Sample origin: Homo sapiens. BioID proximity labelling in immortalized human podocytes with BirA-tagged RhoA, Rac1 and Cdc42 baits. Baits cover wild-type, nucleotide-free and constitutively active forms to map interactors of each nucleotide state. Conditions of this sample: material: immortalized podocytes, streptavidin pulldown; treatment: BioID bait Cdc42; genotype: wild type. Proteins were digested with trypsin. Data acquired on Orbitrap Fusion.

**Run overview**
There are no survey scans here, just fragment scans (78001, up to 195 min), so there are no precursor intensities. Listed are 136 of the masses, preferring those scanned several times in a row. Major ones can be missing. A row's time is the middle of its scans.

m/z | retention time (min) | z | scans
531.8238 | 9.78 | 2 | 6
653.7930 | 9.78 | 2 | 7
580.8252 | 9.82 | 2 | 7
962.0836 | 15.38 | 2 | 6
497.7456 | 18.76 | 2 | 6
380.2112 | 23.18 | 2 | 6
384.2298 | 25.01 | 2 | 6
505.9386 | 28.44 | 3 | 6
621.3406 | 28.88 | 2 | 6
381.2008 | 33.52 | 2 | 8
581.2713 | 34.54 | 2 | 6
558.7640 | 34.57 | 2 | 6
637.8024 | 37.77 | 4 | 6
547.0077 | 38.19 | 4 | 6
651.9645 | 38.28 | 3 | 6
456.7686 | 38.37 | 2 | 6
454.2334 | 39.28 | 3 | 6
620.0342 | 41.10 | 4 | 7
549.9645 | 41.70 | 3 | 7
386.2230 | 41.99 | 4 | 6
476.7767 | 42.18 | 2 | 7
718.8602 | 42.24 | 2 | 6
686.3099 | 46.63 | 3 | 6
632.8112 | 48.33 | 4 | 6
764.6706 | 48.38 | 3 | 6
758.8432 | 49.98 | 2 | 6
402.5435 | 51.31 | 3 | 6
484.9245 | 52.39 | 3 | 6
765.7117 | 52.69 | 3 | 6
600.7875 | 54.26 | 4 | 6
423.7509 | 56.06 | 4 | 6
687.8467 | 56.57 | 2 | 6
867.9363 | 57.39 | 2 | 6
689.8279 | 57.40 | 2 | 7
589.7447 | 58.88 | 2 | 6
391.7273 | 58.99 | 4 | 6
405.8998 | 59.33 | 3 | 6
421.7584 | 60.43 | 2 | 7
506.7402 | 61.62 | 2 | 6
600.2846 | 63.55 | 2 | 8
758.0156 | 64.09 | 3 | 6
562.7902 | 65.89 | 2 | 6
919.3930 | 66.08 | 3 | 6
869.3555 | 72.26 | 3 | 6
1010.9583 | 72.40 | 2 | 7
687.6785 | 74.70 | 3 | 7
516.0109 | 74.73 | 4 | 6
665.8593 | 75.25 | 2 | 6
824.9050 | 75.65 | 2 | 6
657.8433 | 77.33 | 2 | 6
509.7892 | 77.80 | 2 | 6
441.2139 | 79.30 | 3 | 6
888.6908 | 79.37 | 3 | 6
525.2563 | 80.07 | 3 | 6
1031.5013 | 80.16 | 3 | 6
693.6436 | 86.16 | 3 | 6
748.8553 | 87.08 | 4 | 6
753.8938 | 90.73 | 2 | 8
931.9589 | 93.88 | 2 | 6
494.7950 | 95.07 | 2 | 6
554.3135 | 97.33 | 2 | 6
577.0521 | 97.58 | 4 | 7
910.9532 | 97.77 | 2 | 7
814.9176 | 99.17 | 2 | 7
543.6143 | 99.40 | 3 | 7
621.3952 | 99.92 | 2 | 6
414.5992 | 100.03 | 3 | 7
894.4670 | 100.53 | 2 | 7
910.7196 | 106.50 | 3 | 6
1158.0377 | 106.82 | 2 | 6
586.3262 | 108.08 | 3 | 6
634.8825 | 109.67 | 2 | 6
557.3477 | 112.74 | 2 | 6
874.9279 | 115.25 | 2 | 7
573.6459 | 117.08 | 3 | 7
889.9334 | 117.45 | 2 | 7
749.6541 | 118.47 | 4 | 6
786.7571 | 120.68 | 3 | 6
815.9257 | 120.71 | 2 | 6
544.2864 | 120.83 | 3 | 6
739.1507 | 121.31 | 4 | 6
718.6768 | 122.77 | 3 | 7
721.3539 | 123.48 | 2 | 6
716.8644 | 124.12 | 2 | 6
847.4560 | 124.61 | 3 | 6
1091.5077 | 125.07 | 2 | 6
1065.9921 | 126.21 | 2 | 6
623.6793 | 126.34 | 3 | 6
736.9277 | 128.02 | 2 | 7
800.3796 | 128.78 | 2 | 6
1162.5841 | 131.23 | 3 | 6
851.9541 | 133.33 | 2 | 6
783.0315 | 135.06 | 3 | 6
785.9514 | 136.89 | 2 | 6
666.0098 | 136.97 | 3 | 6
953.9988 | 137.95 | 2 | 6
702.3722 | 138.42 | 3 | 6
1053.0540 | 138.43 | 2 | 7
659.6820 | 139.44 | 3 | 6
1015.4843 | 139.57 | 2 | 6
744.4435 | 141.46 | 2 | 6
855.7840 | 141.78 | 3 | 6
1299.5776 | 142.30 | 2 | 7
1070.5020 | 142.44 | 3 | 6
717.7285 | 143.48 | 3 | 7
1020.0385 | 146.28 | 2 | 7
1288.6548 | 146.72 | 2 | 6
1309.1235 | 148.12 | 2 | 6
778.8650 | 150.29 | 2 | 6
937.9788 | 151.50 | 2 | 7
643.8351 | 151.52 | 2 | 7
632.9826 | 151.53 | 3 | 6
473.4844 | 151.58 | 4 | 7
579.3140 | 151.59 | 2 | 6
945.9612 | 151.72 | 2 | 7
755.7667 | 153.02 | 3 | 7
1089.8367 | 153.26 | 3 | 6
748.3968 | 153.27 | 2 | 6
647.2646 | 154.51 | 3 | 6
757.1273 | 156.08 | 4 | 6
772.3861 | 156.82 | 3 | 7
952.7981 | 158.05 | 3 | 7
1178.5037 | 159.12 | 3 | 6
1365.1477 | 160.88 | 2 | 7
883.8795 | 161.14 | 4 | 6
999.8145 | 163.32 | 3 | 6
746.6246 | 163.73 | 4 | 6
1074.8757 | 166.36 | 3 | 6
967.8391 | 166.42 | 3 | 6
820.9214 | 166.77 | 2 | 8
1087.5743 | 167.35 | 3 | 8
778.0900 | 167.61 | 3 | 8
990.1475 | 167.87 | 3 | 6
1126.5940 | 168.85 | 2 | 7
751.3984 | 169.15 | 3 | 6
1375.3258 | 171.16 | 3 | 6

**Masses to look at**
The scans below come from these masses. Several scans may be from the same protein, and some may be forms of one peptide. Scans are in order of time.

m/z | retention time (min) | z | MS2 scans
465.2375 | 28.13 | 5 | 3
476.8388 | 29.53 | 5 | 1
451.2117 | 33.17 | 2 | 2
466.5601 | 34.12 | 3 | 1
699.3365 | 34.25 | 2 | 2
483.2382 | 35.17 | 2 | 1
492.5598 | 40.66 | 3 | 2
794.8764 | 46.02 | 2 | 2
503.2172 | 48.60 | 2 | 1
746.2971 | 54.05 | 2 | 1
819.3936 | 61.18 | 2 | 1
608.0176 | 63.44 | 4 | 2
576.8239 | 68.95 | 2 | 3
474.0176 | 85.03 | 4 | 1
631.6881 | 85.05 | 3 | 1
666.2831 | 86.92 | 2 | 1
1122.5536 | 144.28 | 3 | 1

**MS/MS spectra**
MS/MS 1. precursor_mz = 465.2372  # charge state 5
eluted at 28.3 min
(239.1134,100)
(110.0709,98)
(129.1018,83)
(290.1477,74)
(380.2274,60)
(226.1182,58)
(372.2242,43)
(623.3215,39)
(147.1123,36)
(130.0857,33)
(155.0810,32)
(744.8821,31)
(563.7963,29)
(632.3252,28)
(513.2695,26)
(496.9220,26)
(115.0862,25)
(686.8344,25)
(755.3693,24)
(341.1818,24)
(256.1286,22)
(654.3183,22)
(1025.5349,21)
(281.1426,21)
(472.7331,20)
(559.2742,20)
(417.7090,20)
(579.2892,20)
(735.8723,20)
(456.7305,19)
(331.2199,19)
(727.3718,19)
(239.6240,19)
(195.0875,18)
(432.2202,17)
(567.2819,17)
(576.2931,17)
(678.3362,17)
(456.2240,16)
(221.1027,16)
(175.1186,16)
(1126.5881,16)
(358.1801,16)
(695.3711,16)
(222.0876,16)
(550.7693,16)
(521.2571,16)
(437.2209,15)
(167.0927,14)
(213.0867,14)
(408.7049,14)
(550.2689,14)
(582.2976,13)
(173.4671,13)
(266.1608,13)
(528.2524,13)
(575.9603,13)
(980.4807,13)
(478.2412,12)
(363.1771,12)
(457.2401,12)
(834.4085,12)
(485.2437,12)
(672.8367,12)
First choice: THKPDPGTPQHTSSRPPEPQK
Probability correct: 99%
From: Tight junction protein 2 (TJP2, Q9UDY2)
Ion assignments:
ion	m/z
immonium H	110.0709
y(1)-H2O	129.1018
y(1)-NH3	130.0857
y(1)	147.1123
int(PG)	155.0810
int(PD)	213.0867
b(2)-H2O	221.1027
b(6)^3+	226.1182
b(2)	239.1134
int(PGT)	256.1286
int(HK)	266.1608
b(5)-H2O^2+	281.1426
b(5)^2+	290.1477
int(KPD)	341.1818
b(7)-H2O^2+	358.1801
int(PQH)	363.1771
y(3)	372.2242
b(8)-H2O^2+	408.7049
b(8)^2+	417.7090
int(TSSR)	432.2202
int(HKPD)	478.2412
y(13)^3+	496.9220
y(9)^2+	513.2695
b(10)-H2O^2+	521.2571
y(10)^2+	563.7963
b(5)	579.2892
y(11)-H2O^2+	623.3215
y(11)^2+	632.3252
y(6)	695.3711
y(13)-H2O^2+	735.8723
y(13)^2+	744.8821
b(8)	834.4085
y(9)	1025.5349
y(10)	1126.5881

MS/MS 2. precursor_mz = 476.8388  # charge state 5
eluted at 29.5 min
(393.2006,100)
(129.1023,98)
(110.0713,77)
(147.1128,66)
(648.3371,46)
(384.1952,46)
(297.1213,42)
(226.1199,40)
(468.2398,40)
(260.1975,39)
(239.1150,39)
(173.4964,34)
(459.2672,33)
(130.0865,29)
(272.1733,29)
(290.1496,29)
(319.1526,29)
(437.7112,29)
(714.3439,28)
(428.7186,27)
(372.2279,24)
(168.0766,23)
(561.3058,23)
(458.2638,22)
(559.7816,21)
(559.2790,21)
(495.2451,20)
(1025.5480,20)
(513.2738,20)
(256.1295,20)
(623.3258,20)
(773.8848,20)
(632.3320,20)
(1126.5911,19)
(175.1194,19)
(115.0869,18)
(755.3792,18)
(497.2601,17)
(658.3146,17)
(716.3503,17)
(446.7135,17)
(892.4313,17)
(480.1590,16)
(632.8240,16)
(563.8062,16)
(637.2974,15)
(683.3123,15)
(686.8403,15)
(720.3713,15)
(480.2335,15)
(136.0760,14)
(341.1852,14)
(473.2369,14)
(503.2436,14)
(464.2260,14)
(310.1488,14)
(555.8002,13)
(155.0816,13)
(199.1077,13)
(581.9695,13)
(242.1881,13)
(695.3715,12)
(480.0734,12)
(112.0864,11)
Relative to scan 1, this peptide measures about 58.01 Da heavier. The peaks in common include that scan's y(1), y(3), y(6), y(9), y(9)^2+, y(10), y(10)^2+ and y(11)^2+. Shifted by that mass, divided by the ion's charge: scan 1's b(5) to 637.2974, b(5)^2+ to 319.1526, b(8) to 892.4313, b(8)^2+ to 446.7135.
First choice: THK[Carboxymethyl]PDPGTPQHTSSRPPEPQK
Probability correct: 70%
From: Tight junction protein 2 (TJP2, Q9UDY2), if the peptide is right
Ion assignments:
ion	m/z
immonium H	110.0713
immonium R-NH3	112.0864
y(1)-H2O	129.1023
y(1)-NH3	130.0865
y(1)	147.1128
b(2)	239.1150
int(PGT)	256.1295
b(5)-H2O^2+	310.1488
b(5)^2+	319.1526
y(3)	372.2279
b(8)-H2O^2+	437.7112
b(8)^2+	446.7135
int(TPQH)	464.2260
prec-H2O^5+	473.2369
b(9)^2+	495.2451
y(9)^2+	513.2738
b(10)^2+	559.2790
b(10)^2+ 13C	559.7816
y(10)^2+	563.8062
y(16)^3+	581.9695
y(11)-H2O^2+	623.3258
y(11)^2+	632.3320
b(5)	637.2974
y(6)	695.3715
b(6)-H2O	716.3503
b(8)	892.4313
y(9)	1025.5480
y(10)	1126.5911

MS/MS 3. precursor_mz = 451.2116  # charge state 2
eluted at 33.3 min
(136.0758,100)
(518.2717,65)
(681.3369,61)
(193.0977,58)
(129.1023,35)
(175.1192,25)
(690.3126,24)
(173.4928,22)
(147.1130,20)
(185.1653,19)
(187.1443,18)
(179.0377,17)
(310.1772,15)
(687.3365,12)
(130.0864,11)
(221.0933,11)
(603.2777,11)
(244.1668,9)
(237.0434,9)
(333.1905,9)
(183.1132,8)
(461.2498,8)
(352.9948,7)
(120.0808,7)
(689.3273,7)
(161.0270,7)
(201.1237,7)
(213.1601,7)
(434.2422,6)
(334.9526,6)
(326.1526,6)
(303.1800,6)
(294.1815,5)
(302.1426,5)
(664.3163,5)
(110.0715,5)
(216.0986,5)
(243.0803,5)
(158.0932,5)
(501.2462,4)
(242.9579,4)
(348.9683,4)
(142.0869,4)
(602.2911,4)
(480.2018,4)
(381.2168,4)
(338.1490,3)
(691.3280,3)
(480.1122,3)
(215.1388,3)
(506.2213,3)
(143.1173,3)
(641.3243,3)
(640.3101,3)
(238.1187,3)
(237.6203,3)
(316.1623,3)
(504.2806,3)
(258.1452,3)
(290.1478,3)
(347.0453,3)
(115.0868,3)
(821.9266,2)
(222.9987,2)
First choice: GYYGQSAR
Probability correct: 99%
From: Tight junction protein 2 (TJP2, Q9UDY2)
Ion assignments:
ion	m/z
immonium Y	136.0758
y(1)-NH3	158.0932
y(1)	175.1192
a(2)	193.0977
int(QS)	216.0986
b(2)	221.0933
y(3)-NH3	316.1623
y(3)	333.1905
y(4)	461.2498
y(5)-NH3	501.2462
y(5)	518.2717
y(6)	681.3369

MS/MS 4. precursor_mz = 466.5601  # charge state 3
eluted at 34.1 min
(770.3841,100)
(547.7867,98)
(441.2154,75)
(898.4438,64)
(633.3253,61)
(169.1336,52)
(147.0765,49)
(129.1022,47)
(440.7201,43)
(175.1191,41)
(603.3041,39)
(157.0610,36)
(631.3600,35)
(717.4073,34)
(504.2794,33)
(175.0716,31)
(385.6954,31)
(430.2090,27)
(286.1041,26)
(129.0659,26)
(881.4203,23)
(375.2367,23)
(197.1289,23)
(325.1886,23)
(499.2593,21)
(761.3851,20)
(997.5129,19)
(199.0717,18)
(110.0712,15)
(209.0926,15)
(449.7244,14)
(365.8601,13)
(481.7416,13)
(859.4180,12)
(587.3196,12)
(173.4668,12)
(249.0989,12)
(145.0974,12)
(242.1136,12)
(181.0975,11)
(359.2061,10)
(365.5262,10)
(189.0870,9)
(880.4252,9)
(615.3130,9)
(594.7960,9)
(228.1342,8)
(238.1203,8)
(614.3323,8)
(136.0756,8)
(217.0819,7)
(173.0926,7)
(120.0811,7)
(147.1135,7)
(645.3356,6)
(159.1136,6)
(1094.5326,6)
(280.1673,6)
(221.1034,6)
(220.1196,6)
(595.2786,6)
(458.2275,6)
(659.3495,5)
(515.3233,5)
First choice: SSEPVQHEESIR
Probability correct: 99%
From: Tight junction protein 2 (TJP2, Q9UDY2)
Ion assignments:
ion	m/z
immonium H	110.0712
a(2)	147.0765
b(2)-H2O	157.0610
int(PV-CO)	169.1336
b(2)	175.0716
y(1)	175.1191
int(SE-CO)	189.0870
int(PV)	197.1289
int(SE-H2O)	199.0717
int(SE)	217.0819
int(VQ)	228.1342
b(3)-H2O	286.1041
int(PVQ)	325.1886
y(9)^3+	365.5262
y(3)	375.2367
y(6)^2+	385.6954
y(7)-H2O^2+	440.7201
y(7)-NH3^2+	441.2154
y(7)^2+	449.7244
y(8)^2+	499.2593
y(4)	504.2794
y(9)^2+	547.7867
y(10)-H2O^2+	603.3041
y(5)-H2O	615.3130
y(5)	633.3253
y(6)	770.3841
y(7)-H2O	880.4252
y(7)-NH3	881.4203
y(7)	898.4438
y(8)	997.5129

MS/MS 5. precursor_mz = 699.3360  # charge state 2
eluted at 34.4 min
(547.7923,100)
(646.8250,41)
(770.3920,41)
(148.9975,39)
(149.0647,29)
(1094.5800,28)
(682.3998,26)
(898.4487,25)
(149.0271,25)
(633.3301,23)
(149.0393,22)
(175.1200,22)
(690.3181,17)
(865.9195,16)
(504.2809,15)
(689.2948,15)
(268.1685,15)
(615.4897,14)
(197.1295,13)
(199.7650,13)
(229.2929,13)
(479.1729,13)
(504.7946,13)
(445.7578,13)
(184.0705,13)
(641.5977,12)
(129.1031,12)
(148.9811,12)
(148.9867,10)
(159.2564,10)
Same neutral mass as scan 4, at another charge and at about the same time. Recurring here: scan 4's y(1), y(4), y(5), y(6), y(7) and y(9)^2+.
First choice: SSEPVQHEESIR
Probability correct: 99%
From: Tight junction protein 2 (TJP2, Q9UDY2)
Ion assignments:
ion	m/z
y(1)	175.1200
int(PV)	197.1295
y(4)	504.2809
y(9)^2+	547.7923
y(5)	633.3301
y(11)-H2O^2+	646.8250
y(6)	770.3920
y(7)	898.4487
y(9)	1094.5800

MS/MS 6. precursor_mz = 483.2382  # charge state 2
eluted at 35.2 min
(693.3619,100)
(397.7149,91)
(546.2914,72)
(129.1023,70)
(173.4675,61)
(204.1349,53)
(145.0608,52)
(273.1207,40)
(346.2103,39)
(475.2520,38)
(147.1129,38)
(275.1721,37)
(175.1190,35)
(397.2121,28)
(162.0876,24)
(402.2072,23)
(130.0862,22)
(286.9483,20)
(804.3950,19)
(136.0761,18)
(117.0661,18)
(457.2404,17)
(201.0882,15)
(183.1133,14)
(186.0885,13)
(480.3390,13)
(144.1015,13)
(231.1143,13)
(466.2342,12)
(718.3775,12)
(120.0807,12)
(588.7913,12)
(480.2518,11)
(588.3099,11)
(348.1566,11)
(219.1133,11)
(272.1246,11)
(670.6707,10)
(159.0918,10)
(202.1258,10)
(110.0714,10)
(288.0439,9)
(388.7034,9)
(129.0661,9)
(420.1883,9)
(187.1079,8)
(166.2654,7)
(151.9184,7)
First choice: SGQFAEAAGK
Probability correct: 99%
From: Sperm-associated antigen 1 (SPAG1, Q07617)
Ion assignments:
ion	m/z
a(2)	117.0661
immonium F	120.0807
int(AG)	129.0661
y(1)-H2O	129.1023
y(1)-NH3	130.0862
b(2)	145.0608
y(1)	147.1129
int(GQ)	186.0885
y(2)-NH3	187.1079
int(AE)	201.0882
y(2)	204.1349
int(FA)	219.1133
int(AEA)	272.1246
b(3)	273.1207
y(3)	275.1721
y(4)	346.2103
int(FAE)	348.1566
y(8)-H2O^2+	402.2072
b(4)	420.1883
y(5)-H2O	457.2404
y(5)	475.2520
y(6)	546.2914
y(7)	693.3619
y(8)-NH3	804.3950

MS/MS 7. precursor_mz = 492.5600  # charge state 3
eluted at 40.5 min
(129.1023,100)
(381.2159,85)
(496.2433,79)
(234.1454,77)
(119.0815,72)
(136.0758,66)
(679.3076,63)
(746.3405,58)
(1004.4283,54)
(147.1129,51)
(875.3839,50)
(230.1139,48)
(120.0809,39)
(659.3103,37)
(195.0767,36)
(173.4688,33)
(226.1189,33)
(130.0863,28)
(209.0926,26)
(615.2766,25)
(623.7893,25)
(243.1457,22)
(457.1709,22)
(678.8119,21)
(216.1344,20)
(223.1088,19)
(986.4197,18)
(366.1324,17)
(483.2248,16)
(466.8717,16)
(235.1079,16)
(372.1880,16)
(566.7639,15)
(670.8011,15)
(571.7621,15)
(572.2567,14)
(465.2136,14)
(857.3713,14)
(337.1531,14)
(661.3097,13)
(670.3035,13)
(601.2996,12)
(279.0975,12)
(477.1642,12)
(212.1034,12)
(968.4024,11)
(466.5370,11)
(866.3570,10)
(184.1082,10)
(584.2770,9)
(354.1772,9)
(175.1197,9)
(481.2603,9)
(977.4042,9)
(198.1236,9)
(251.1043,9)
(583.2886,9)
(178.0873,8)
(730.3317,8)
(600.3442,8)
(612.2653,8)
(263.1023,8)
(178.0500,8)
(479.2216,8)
First choice: TQNKEESYDFSK
Probability correct: 99%
From: Tight junction protein 2 (TJP2, Q9UDY2)
Ion assignments:
ion	m/z
immonium F	120.0809
y(1)-H2O	129.1023
y(1)-NH3	130.0863
immonium Y	136.0758
y(1)	147.1129
b(2)-H2O	212.1034
y(2)-H2O	216.1344
int(SY-CO)	223.1088
b(2)	230.1139
y(2)	234.1454
int(FS)	235.1079
int(NK)	243.1457
int(SY)	251.1043
int(DF)	263.1023
int(YD)	279.0975
int(NKE-H2O)	354.1772
int(SYD)	366.1324
int(NKE)	372.1880
y(3)	381.2159
y(4)-NH3	479.2216
y(4)	496.2433
y(9)^2+	566.7639
b(5)-H2O	583.2886
b(5)-NH3	584.2770
b(5)	601.2996
y(10)-NH3^2+	615.2766
y(10)^2+	623.7893
y(5)	659.3103
y(11)-H2O^2+	678.8119
y(11)-NH3^2+	679.3076
b(6)	730.3317
y(6)	746.3405
y(7)-H2O	857.3713
y(7)	875.3839
y(8)-H2O	986.4197
y(8)	1004.4283

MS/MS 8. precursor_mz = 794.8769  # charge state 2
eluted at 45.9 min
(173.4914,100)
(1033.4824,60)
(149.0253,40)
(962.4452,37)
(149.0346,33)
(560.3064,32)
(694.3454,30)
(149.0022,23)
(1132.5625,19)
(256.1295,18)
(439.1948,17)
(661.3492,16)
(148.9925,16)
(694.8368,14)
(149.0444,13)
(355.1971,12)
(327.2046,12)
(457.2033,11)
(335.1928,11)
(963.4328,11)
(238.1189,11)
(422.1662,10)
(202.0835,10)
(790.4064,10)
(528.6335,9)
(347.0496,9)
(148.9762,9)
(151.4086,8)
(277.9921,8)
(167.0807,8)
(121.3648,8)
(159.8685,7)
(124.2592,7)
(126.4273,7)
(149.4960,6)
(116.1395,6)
First choice: SNPSAVAGN[Deamidated]ETPGASTK
Probability correct: 95%
From: Tight junction protein 2 (TJP2, Q9UDY2)
Ion assignments:
ion	m/z
b(2)	202.0835
int(PSA-H2O)	238.1189
int(PSA)	256.1295
y(3)	335.1928
int(PSAV)	355.1971
b(5)-H2O	439.1948
b(5)	457.2033
y(6)	560.3064
y(7)	661.3492
y(15)^2+	694.3454
y(8)	790.4064
y(10)	962.4452
y(11)	1033.4824
y(12)	1132.5625

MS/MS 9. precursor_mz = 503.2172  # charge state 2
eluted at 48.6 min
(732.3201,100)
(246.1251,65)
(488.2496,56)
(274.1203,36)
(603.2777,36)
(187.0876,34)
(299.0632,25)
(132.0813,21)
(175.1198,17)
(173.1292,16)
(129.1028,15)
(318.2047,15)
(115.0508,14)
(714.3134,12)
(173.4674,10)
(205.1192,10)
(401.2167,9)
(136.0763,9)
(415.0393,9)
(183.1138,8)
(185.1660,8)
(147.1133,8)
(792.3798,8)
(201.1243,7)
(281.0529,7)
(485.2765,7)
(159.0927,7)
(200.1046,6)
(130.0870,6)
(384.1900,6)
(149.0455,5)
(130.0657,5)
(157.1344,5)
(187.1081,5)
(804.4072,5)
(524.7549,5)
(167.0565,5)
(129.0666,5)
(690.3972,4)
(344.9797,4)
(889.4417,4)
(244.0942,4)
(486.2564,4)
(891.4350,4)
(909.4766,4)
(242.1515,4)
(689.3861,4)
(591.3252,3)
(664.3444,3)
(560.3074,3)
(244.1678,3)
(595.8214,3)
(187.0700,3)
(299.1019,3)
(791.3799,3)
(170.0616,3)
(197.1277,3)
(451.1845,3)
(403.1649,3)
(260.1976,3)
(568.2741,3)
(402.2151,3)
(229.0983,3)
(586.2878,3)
First choice: SWEDSPER
Probability correct: 99%
From: Tight junction protein 2 (TJP2, Q9UDY2)
Ion assignments:
ion	m/z
immonium W	159.0927
y(1)	175.1198
a(2)	246.1251
b(2)	274.1203
y(3)-NH3	384.1900
y(3)	401.2167
b(3)	403.1649
y(4)	488.2496
y(5)	603.2777
y(6)-H2O	714.3134
y(6)	732.3201

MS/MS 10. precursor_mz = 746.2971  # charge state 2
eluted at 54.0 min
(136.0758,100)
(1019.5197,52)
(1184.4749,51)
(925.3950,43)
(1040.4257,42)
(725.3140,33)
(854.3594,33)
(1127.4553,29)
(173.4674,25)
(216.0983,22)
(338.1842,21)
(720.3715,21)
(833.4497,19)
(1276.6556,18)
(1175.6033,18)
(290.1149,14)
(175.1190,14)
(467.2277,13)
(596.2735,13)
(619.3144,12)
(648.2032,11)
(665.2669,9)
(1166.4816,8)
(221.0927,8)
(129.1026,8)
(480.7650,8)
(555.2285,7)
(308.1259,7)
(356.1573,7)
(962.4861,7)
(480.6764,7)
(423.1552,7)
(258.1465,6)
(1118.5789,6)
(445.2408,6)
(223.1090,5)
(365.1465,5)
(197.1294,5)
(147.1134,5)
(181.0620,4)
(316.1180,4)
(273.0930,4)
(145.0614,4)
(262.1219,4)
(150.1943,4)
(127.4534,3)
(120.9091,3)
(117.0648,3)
First choice: GSYGSDAEEEEYR
Probability correct: 99%
From: Tight junction protein 2 (TJP2, Q9UDY2)
Ion assignments:
ion	m/z
a(2)	117.0648
immonium Y	136.0758
b(2)	145.0614
y(1)	175.1190
int(YG)	221.0927
b(3)-H2O	290.1149
b(3)	308.1259
int(DAE)	316.1180
y(2)	338.1842
b(4)	365.1465
int(YGSD)	423.1552
y(3)	467.2277
y(9)-H2O^2+	555.2285
y(4)	596.2735
y(11)-H2O^2+	665.2669
y(5)	725.3140
y(6)	854.3594
y(7)	925.3950
y(8)	1040.4257
y(9)	1127.4553
y(10)	1184.4749
Likely co-fragmented peptide: SQTGVGELTTQNTR, charge 2, m/z 746.37; its peaks: b(2) 216.0983, y(6) 720.3715, y(7) 833.4497, y(9) 1019.5197, y(10) 1118.5789, y(11) 1175.6033, y(12) 1276.6556

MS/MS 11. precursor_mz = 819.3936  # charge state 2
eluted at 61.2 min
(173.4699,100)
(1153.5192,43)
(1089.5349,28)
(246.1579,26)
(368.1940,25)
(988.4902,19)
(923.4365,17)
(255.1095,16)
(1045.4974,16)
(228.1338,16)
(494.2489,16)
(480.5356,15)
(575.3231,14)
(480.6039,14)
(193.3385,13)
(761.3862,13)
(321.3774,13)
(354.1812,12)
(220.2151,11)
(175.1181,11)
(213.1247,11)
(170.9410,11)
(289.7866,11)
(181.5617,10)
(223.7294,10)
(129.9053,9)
First choice: INGTVTENM[Oxidation]SLTDAR
Probability correct: 90%
From: Tight junction protein 2 (TJP2, Q9UDY2)
Ion assignments:
ion	m/z
y(1)	175.1181
b(2)	228.1338
y(2)	246.1579
b(4)-H2O	368.1940
y(5)	575.3231
y(8)	923.4365
y(10)	1153.5192

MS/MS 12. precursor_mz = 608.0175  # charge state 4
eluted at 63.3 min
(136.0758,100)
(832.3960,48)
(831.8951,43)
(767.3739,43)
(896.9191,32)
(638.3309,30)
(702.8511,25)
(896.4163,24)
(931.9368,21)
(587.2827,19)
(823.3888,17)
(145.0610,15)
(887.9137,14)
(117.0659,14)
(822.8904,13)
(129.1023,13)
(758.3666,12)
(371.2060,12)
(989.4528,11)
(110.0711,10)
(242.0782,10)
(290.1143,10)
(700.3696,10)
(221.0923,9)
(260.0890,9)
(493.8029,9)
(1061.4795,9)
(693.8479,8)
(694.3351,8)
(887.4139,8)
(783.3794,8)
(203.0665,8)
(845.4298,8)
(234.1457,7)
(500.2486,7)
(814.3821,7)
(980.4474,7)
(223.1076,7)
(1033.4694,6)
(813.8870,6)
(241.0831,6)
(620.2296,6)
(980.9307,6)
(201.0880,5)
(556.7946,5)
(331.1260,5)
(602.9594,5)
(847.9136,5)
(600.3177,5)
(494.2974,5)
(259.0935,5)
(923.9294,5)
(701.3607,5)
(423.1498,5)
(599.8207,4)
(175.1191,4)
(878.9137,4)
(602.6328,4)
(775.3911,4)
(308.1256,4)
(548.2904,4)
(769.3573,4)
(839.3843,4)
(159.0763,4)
First choice: GSYGSDAEEEEYRQQLSEHSK
Probability correct: 99%
From: Tight junction protein 2 (TJP2, Q9UDY2)
Ion assignments:
ion	m/z
immonium H	110.0711
a(2)	117.0659
y(1)-H2O	129.1023
immonium Y	136.0758
b(2)	145.0610
int(AE)	201.0880
int(SD)	203.0665
int(YG)	221.0923
y(2)	234.1457
int(EE-H2O)	241.0831
int(GSD-H2O)	242.0782
int(EE)	259.0935
int(GSD)	260.0890
b(3)-H2O	290.1143
b(3)	308.1256
int(GSDA)	331.1260
y(3)	371.2060
y(4)	500.2486
y(9)-NH3^2+	548.2904
y(9)^2+	556.7946
y(5)	587.2827
b(7)-H2O	620.2296
y(10)^2+	638.3309
y(11)-H2O^2+	693.8479
y(11)-NH3^2+	694.3351
y(6)	700.3696
y(11)^2+	702.8511
y(12)-H2O^2+	758.3666
y(12)^2+	767.3739
y(13)-H2O^2+	822.8904
y(13)-NH3^2+	823.3888
y(13)^2+	831.8951
y(13)^2+ 13C	832.3960
y(14)-H2O^2+	887.4139
y(14)-NH3^2+	887.9137
y(14)^2+	896.4163
y(14)^2+ 13C	896.9191
y(15)^2+	931.9368
y(16)-H2O^2+	980.4474
y(16)-NH3^2+	980.9307
y(16)^2+	989.4528
y(18)^2+	1061.4795

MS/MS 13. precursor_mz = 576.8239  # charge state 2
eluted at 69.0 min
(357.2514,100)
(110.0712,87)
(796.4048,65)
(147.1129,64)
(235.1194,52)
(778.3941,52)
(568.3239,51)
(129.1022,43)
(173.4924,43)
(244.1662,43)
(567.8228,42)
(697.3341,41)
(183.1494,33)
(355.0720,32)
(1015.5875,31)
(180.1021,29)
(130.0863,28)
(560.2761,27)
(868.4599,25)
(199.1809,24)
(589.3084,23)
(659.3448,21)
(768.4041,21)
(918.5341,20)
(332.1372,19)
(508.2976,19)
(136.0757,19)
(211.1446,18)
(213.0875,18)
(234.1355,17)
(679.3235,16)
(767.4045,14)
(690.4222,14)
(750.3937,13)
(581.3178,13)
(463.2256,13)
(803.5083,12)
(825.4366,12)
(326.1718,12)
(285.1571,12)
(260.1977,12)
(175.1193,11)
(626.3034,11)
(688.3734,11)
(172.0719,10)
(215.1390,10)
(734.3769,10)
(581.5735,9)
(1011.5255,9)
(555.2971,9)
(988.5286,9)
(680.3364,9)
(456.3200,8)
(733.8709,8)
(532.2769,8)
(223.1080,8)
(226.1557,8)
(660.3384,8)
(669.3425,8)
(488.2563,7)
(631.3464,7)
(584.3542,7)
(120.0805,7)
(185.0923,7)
First choice: HPDIYAVPIK
Probability correct: 99%
From: Tight junction protein 2 (TJP2, Q9UDY2)
Ion assignments:
ion	m/z
immonium H	110.0712
y(1)-H2O	129.1022
y(1)-NH3	130.0863
immonium Y	136.0757
y(1)	147.1129
int(PI-CO)	183.1494
int(PD-CO)	185.0923
int(PI)	211.1446
int(PD)	213.0875
b(2)	235.1194
y(2)	260.1977
int(PDI)	326.1718
b(3)-H2O	332.1372
y(3)	357.2514
y(4)	456.3200
y(9)^2+	508.2976
int(PDIYA)	560.2761
prec-H2O^2+	567.8228
prec-H2O^2+ 13C	568.3239
int(PDIYAV)	659.3448
a(6)	669.3425
b(6)-H2O	679.3235
y(6)	690.4222
b(6)	697.3341
a(7)	768.4041
b(7)-H2O	778.3941
b(7)	796.4048
y(7)	803.5083
y(8)	918.5341
b(9)-H2O	988.5286
y(9)	1015.5875

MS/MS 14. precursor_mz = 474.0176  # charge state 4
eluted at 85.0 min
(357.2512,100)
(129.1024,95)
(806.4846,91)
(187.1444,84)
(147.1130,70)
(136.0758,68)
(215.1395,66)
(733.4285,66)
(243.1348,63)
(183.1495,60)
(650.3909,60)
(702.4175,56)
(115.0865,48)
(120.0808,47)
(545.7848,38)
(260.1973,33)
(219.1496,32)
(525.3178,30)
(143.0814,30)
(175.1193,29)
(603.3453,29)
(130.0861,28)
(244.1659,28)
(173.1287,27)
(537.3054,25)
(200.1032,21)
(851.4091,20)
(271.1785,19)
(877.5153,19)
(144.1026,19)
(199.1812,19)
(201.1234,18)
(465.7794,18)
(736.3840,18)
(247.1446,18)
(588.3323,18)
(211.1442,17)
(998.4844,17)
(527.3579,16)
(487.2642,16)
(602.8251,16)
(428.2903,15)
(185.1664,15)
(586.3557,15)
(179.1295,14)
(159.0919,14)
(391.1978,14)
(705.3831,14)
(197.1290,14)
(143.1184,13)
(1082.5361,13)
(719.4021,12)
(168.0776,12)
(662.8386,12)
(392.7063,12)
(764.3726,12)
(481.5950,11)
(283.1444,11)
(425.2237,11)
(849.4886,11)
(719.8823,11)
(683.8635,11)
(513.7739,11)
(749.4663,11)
First choice: IEIAQK[Carboxymethyl]HPDIYAVPIK
Probability correct: 35%
From: Tight junction protein 2 (TJP2, Q9UDY2), if the peptide is right
Ion assignments:
ion	m/z
y(1)-H2O	129.1024
y(1)-NH3	130.0861
immonium Y	136.0758
y(1)	147.1130
y(3)^2+	179.1295
a(2)	215.1395
b(2)	243.1348
y(2)	260.1973
y(3)	357.2512
y(5)	527.3579
b(5)-H2O	537.3054
b(9)^2+	545.7848
b(11)^2+	683.8635

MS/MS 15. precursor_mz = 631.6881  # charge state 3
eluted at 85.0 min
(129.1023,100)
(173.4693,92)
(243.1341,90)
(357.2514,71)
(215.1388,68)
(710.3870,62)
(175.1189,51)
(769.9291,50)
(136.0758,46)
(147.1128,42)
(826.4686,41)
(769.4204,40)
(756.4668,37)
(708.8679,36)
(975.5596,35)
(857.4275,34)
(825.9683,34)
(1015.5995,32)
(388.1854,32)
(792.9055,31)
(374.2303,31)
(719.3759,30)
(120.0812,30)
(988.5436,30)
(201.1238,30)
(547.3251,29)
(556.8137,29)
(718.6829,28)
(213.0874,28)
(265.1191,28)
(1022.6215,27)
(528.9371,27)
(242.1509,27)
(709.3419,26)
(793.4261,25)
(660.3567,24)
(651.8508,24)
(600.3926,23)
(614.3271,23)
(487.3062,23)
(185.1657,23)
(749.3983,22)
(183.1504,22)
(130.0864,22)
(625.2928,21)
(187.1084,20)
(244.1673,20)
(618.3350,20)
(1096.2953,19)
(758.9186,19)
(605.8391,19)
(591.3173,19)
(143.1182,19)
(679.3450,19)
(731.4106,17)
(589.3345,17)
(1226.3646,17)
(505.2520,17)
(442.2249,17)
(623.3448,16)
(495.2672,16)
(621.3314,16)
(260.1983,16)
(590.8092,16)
First choice: IEIAQK[Carboxymethyl]HPDIYAVPIK
Probability correct: 35%
From: Tight junction protein 2 (TJP2, Q9UDY2), if the peptide is right
Ion assignments:
ion	m/z
y(1)-H2O	129.1023
y(1)-NH3	130.0864
immonium Y	136.0758
y(1)	147.1128
a(2)	215.1388
b(2)	243.1341
y(2)	260.1983
y(3)	357.2514
b(12)^2+	719.3759
y(13)^2+	769.4204
y(13)^2+ 13C	769.9291
y(14)^2+	825.9683
y(14)^2+ 13C	826.4686
y(9)	1015.5995

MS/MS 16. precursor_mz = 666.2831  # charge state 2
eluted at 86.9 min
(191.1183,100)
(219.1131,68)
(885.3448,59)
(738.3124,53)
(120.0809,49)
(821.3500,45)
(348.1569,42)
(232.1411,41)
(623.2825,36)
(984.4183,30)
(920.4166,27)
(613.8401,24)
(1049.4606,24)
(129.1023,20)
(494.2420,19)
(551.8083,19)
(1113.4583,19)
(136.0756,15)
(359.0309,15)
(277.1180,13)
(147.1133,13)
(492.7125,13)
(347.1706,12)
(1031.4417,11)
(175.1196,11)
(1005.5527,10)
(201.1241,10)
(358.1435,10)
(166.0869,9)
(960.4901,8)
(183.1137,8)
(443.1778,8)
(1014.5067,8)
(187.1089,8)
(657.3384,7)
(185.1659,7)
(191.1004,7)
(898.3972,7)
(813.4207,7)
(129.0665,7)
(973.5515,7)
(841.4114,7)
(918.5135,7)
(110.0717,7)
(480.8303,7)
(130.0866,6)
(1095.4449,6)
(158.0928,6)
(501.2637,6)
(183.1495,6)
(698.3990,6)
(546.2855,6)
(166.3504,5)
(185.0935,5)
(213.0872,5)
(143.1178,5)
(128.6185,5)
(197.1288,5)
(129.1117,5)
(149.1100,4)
First choice: AFEVM[Oxidation]DEFDGR
Probability correct: 99%
From: Tight junction protein 2 (TJP2, Q9UDY2)
Ion assignments:
ion	m/z
immonium F	120.0809
y(1)-NH3	158.0928
y(1)	175.1196
a(2)	191.1183
b(2)	219.1131
y(2)	232.1411
int(FE)	277.1180
y(3)	347.1706
b(3)	348.1569
y(7)^2+	443.1778
y(8)^2+	492.7125
y(4)	494.2420
y(5)	623.2825
y(6)	738.3124
y(7)-CH4SO	821.3500
y(7)	885.3448
y(8)-CH4SO	920.4166
y(8)	984.4183
y(9)-CH4SO	1049.4606
y(9)-H2O	1095.4449
y(9)	1113.4583

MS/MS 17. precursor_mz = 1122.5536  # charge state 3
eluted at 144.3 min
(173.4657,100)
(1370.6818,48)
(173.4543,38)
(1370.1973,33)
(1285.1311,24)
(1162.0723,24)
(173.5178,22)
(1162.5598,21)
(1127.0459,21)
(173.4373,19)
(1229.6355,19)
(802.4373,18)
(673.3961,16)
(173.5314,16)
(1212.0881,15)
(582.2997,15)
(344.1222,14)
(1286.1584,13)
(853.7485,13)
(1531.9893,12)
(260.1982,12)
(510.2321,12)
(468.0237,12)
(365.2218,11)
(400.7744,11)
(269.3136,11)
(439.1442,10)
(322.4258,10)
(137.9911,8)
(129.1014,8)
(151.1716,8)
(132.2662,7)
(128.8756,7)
First choice: LAGGNDVGIFVAGIQEGTSAEQEGLQEGDQILK with a sodium ion in place of a proton (+21.982 Da); the site is not settled
Probability correct: 40%
From: Tight junction protein 2 (TJP2, Q9UDY2), if the peptide is right
Ion assignments:
ion	m/z
y(2)	260.1982
int(GGND)	344.1222
b(6)-H2O	510.2321
y(6)	673.3961
y(7)	802.4373
y(22)^2+	1162.0723
y(11)	1229.6355
y(24)^2+	1285.1311
y(26)^2+	1370.1973

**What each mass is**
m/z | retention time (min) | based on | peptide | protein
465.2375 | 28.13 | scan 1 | THKPDPGTPQHTSSRPPEPQK | TJP2
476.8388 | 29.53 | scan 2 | THK[Carboxymethyl]PDPGTPQHTSSRPPEPQK (uncertain) | TJP2, if the peptide is right
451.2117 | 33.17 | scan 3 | GYYGQSAR | TJP2
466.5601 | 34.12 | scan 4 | SSEPVQHEESIR | TJP2
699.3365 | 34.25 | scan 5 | SSEPVQHEESIR | TJP2
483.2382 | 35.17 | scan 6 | SGQFAEAAGK | SPAG1
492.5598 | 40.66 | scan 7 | TQNKEESYDFSK | TJP2
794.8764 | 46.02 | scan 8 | SNPSAVAGN[Deamidated]ETPGASTK | TJP2
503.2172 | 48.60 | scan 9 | SWEDSPER | TJP2
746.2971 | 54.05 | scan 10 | GSYGSDAEEEEYR | TJP2
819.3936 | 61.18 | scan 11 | INGTVTENM[Oxidation]SLTDAR | TJP2
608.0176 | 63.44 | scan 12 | GSYGSDAEEEEYRQQLSEHSK | TJP2
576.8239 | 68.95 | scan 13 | HPDIYAVPIK | TJP2
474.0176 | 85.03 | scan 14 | IEIAQK[Carboxymethyl]HPDIYAVPIK (only a guess) | TJP2, if the peptide is right
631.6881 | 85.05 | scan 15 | IEIAQK[Carboxymethyl]HPDIYAVPIK (only a guess) | TJP2, if the peptide is right
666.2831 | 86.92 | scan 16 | AFEVM[Oxidation]DEFDGR | TJP2
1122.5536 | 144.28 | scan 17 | LAGGNDVGIFVAGIQEGTSAEQEGLQEGDQILK + a sodium ion in place of a proton (+21.982 Da) (site open) (only a guess) | TJP2, if the peptide is right

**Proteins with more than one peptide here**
- Scans 1, 3, 4, 5, 7, 8, 9, 10, 11, 12, 13 and 16: 11 peptides of Tight junction protein 2 (TJP2, Q9UDY2). These scans cover residues 139-149, 170-177, 353-367, 952-963, 1000-1011, 1017-1033, 1114-1144, 1155-1175 and 1177-1184 of its 1190 residues. Scans 2, 14, 15 and 17 may belong here too.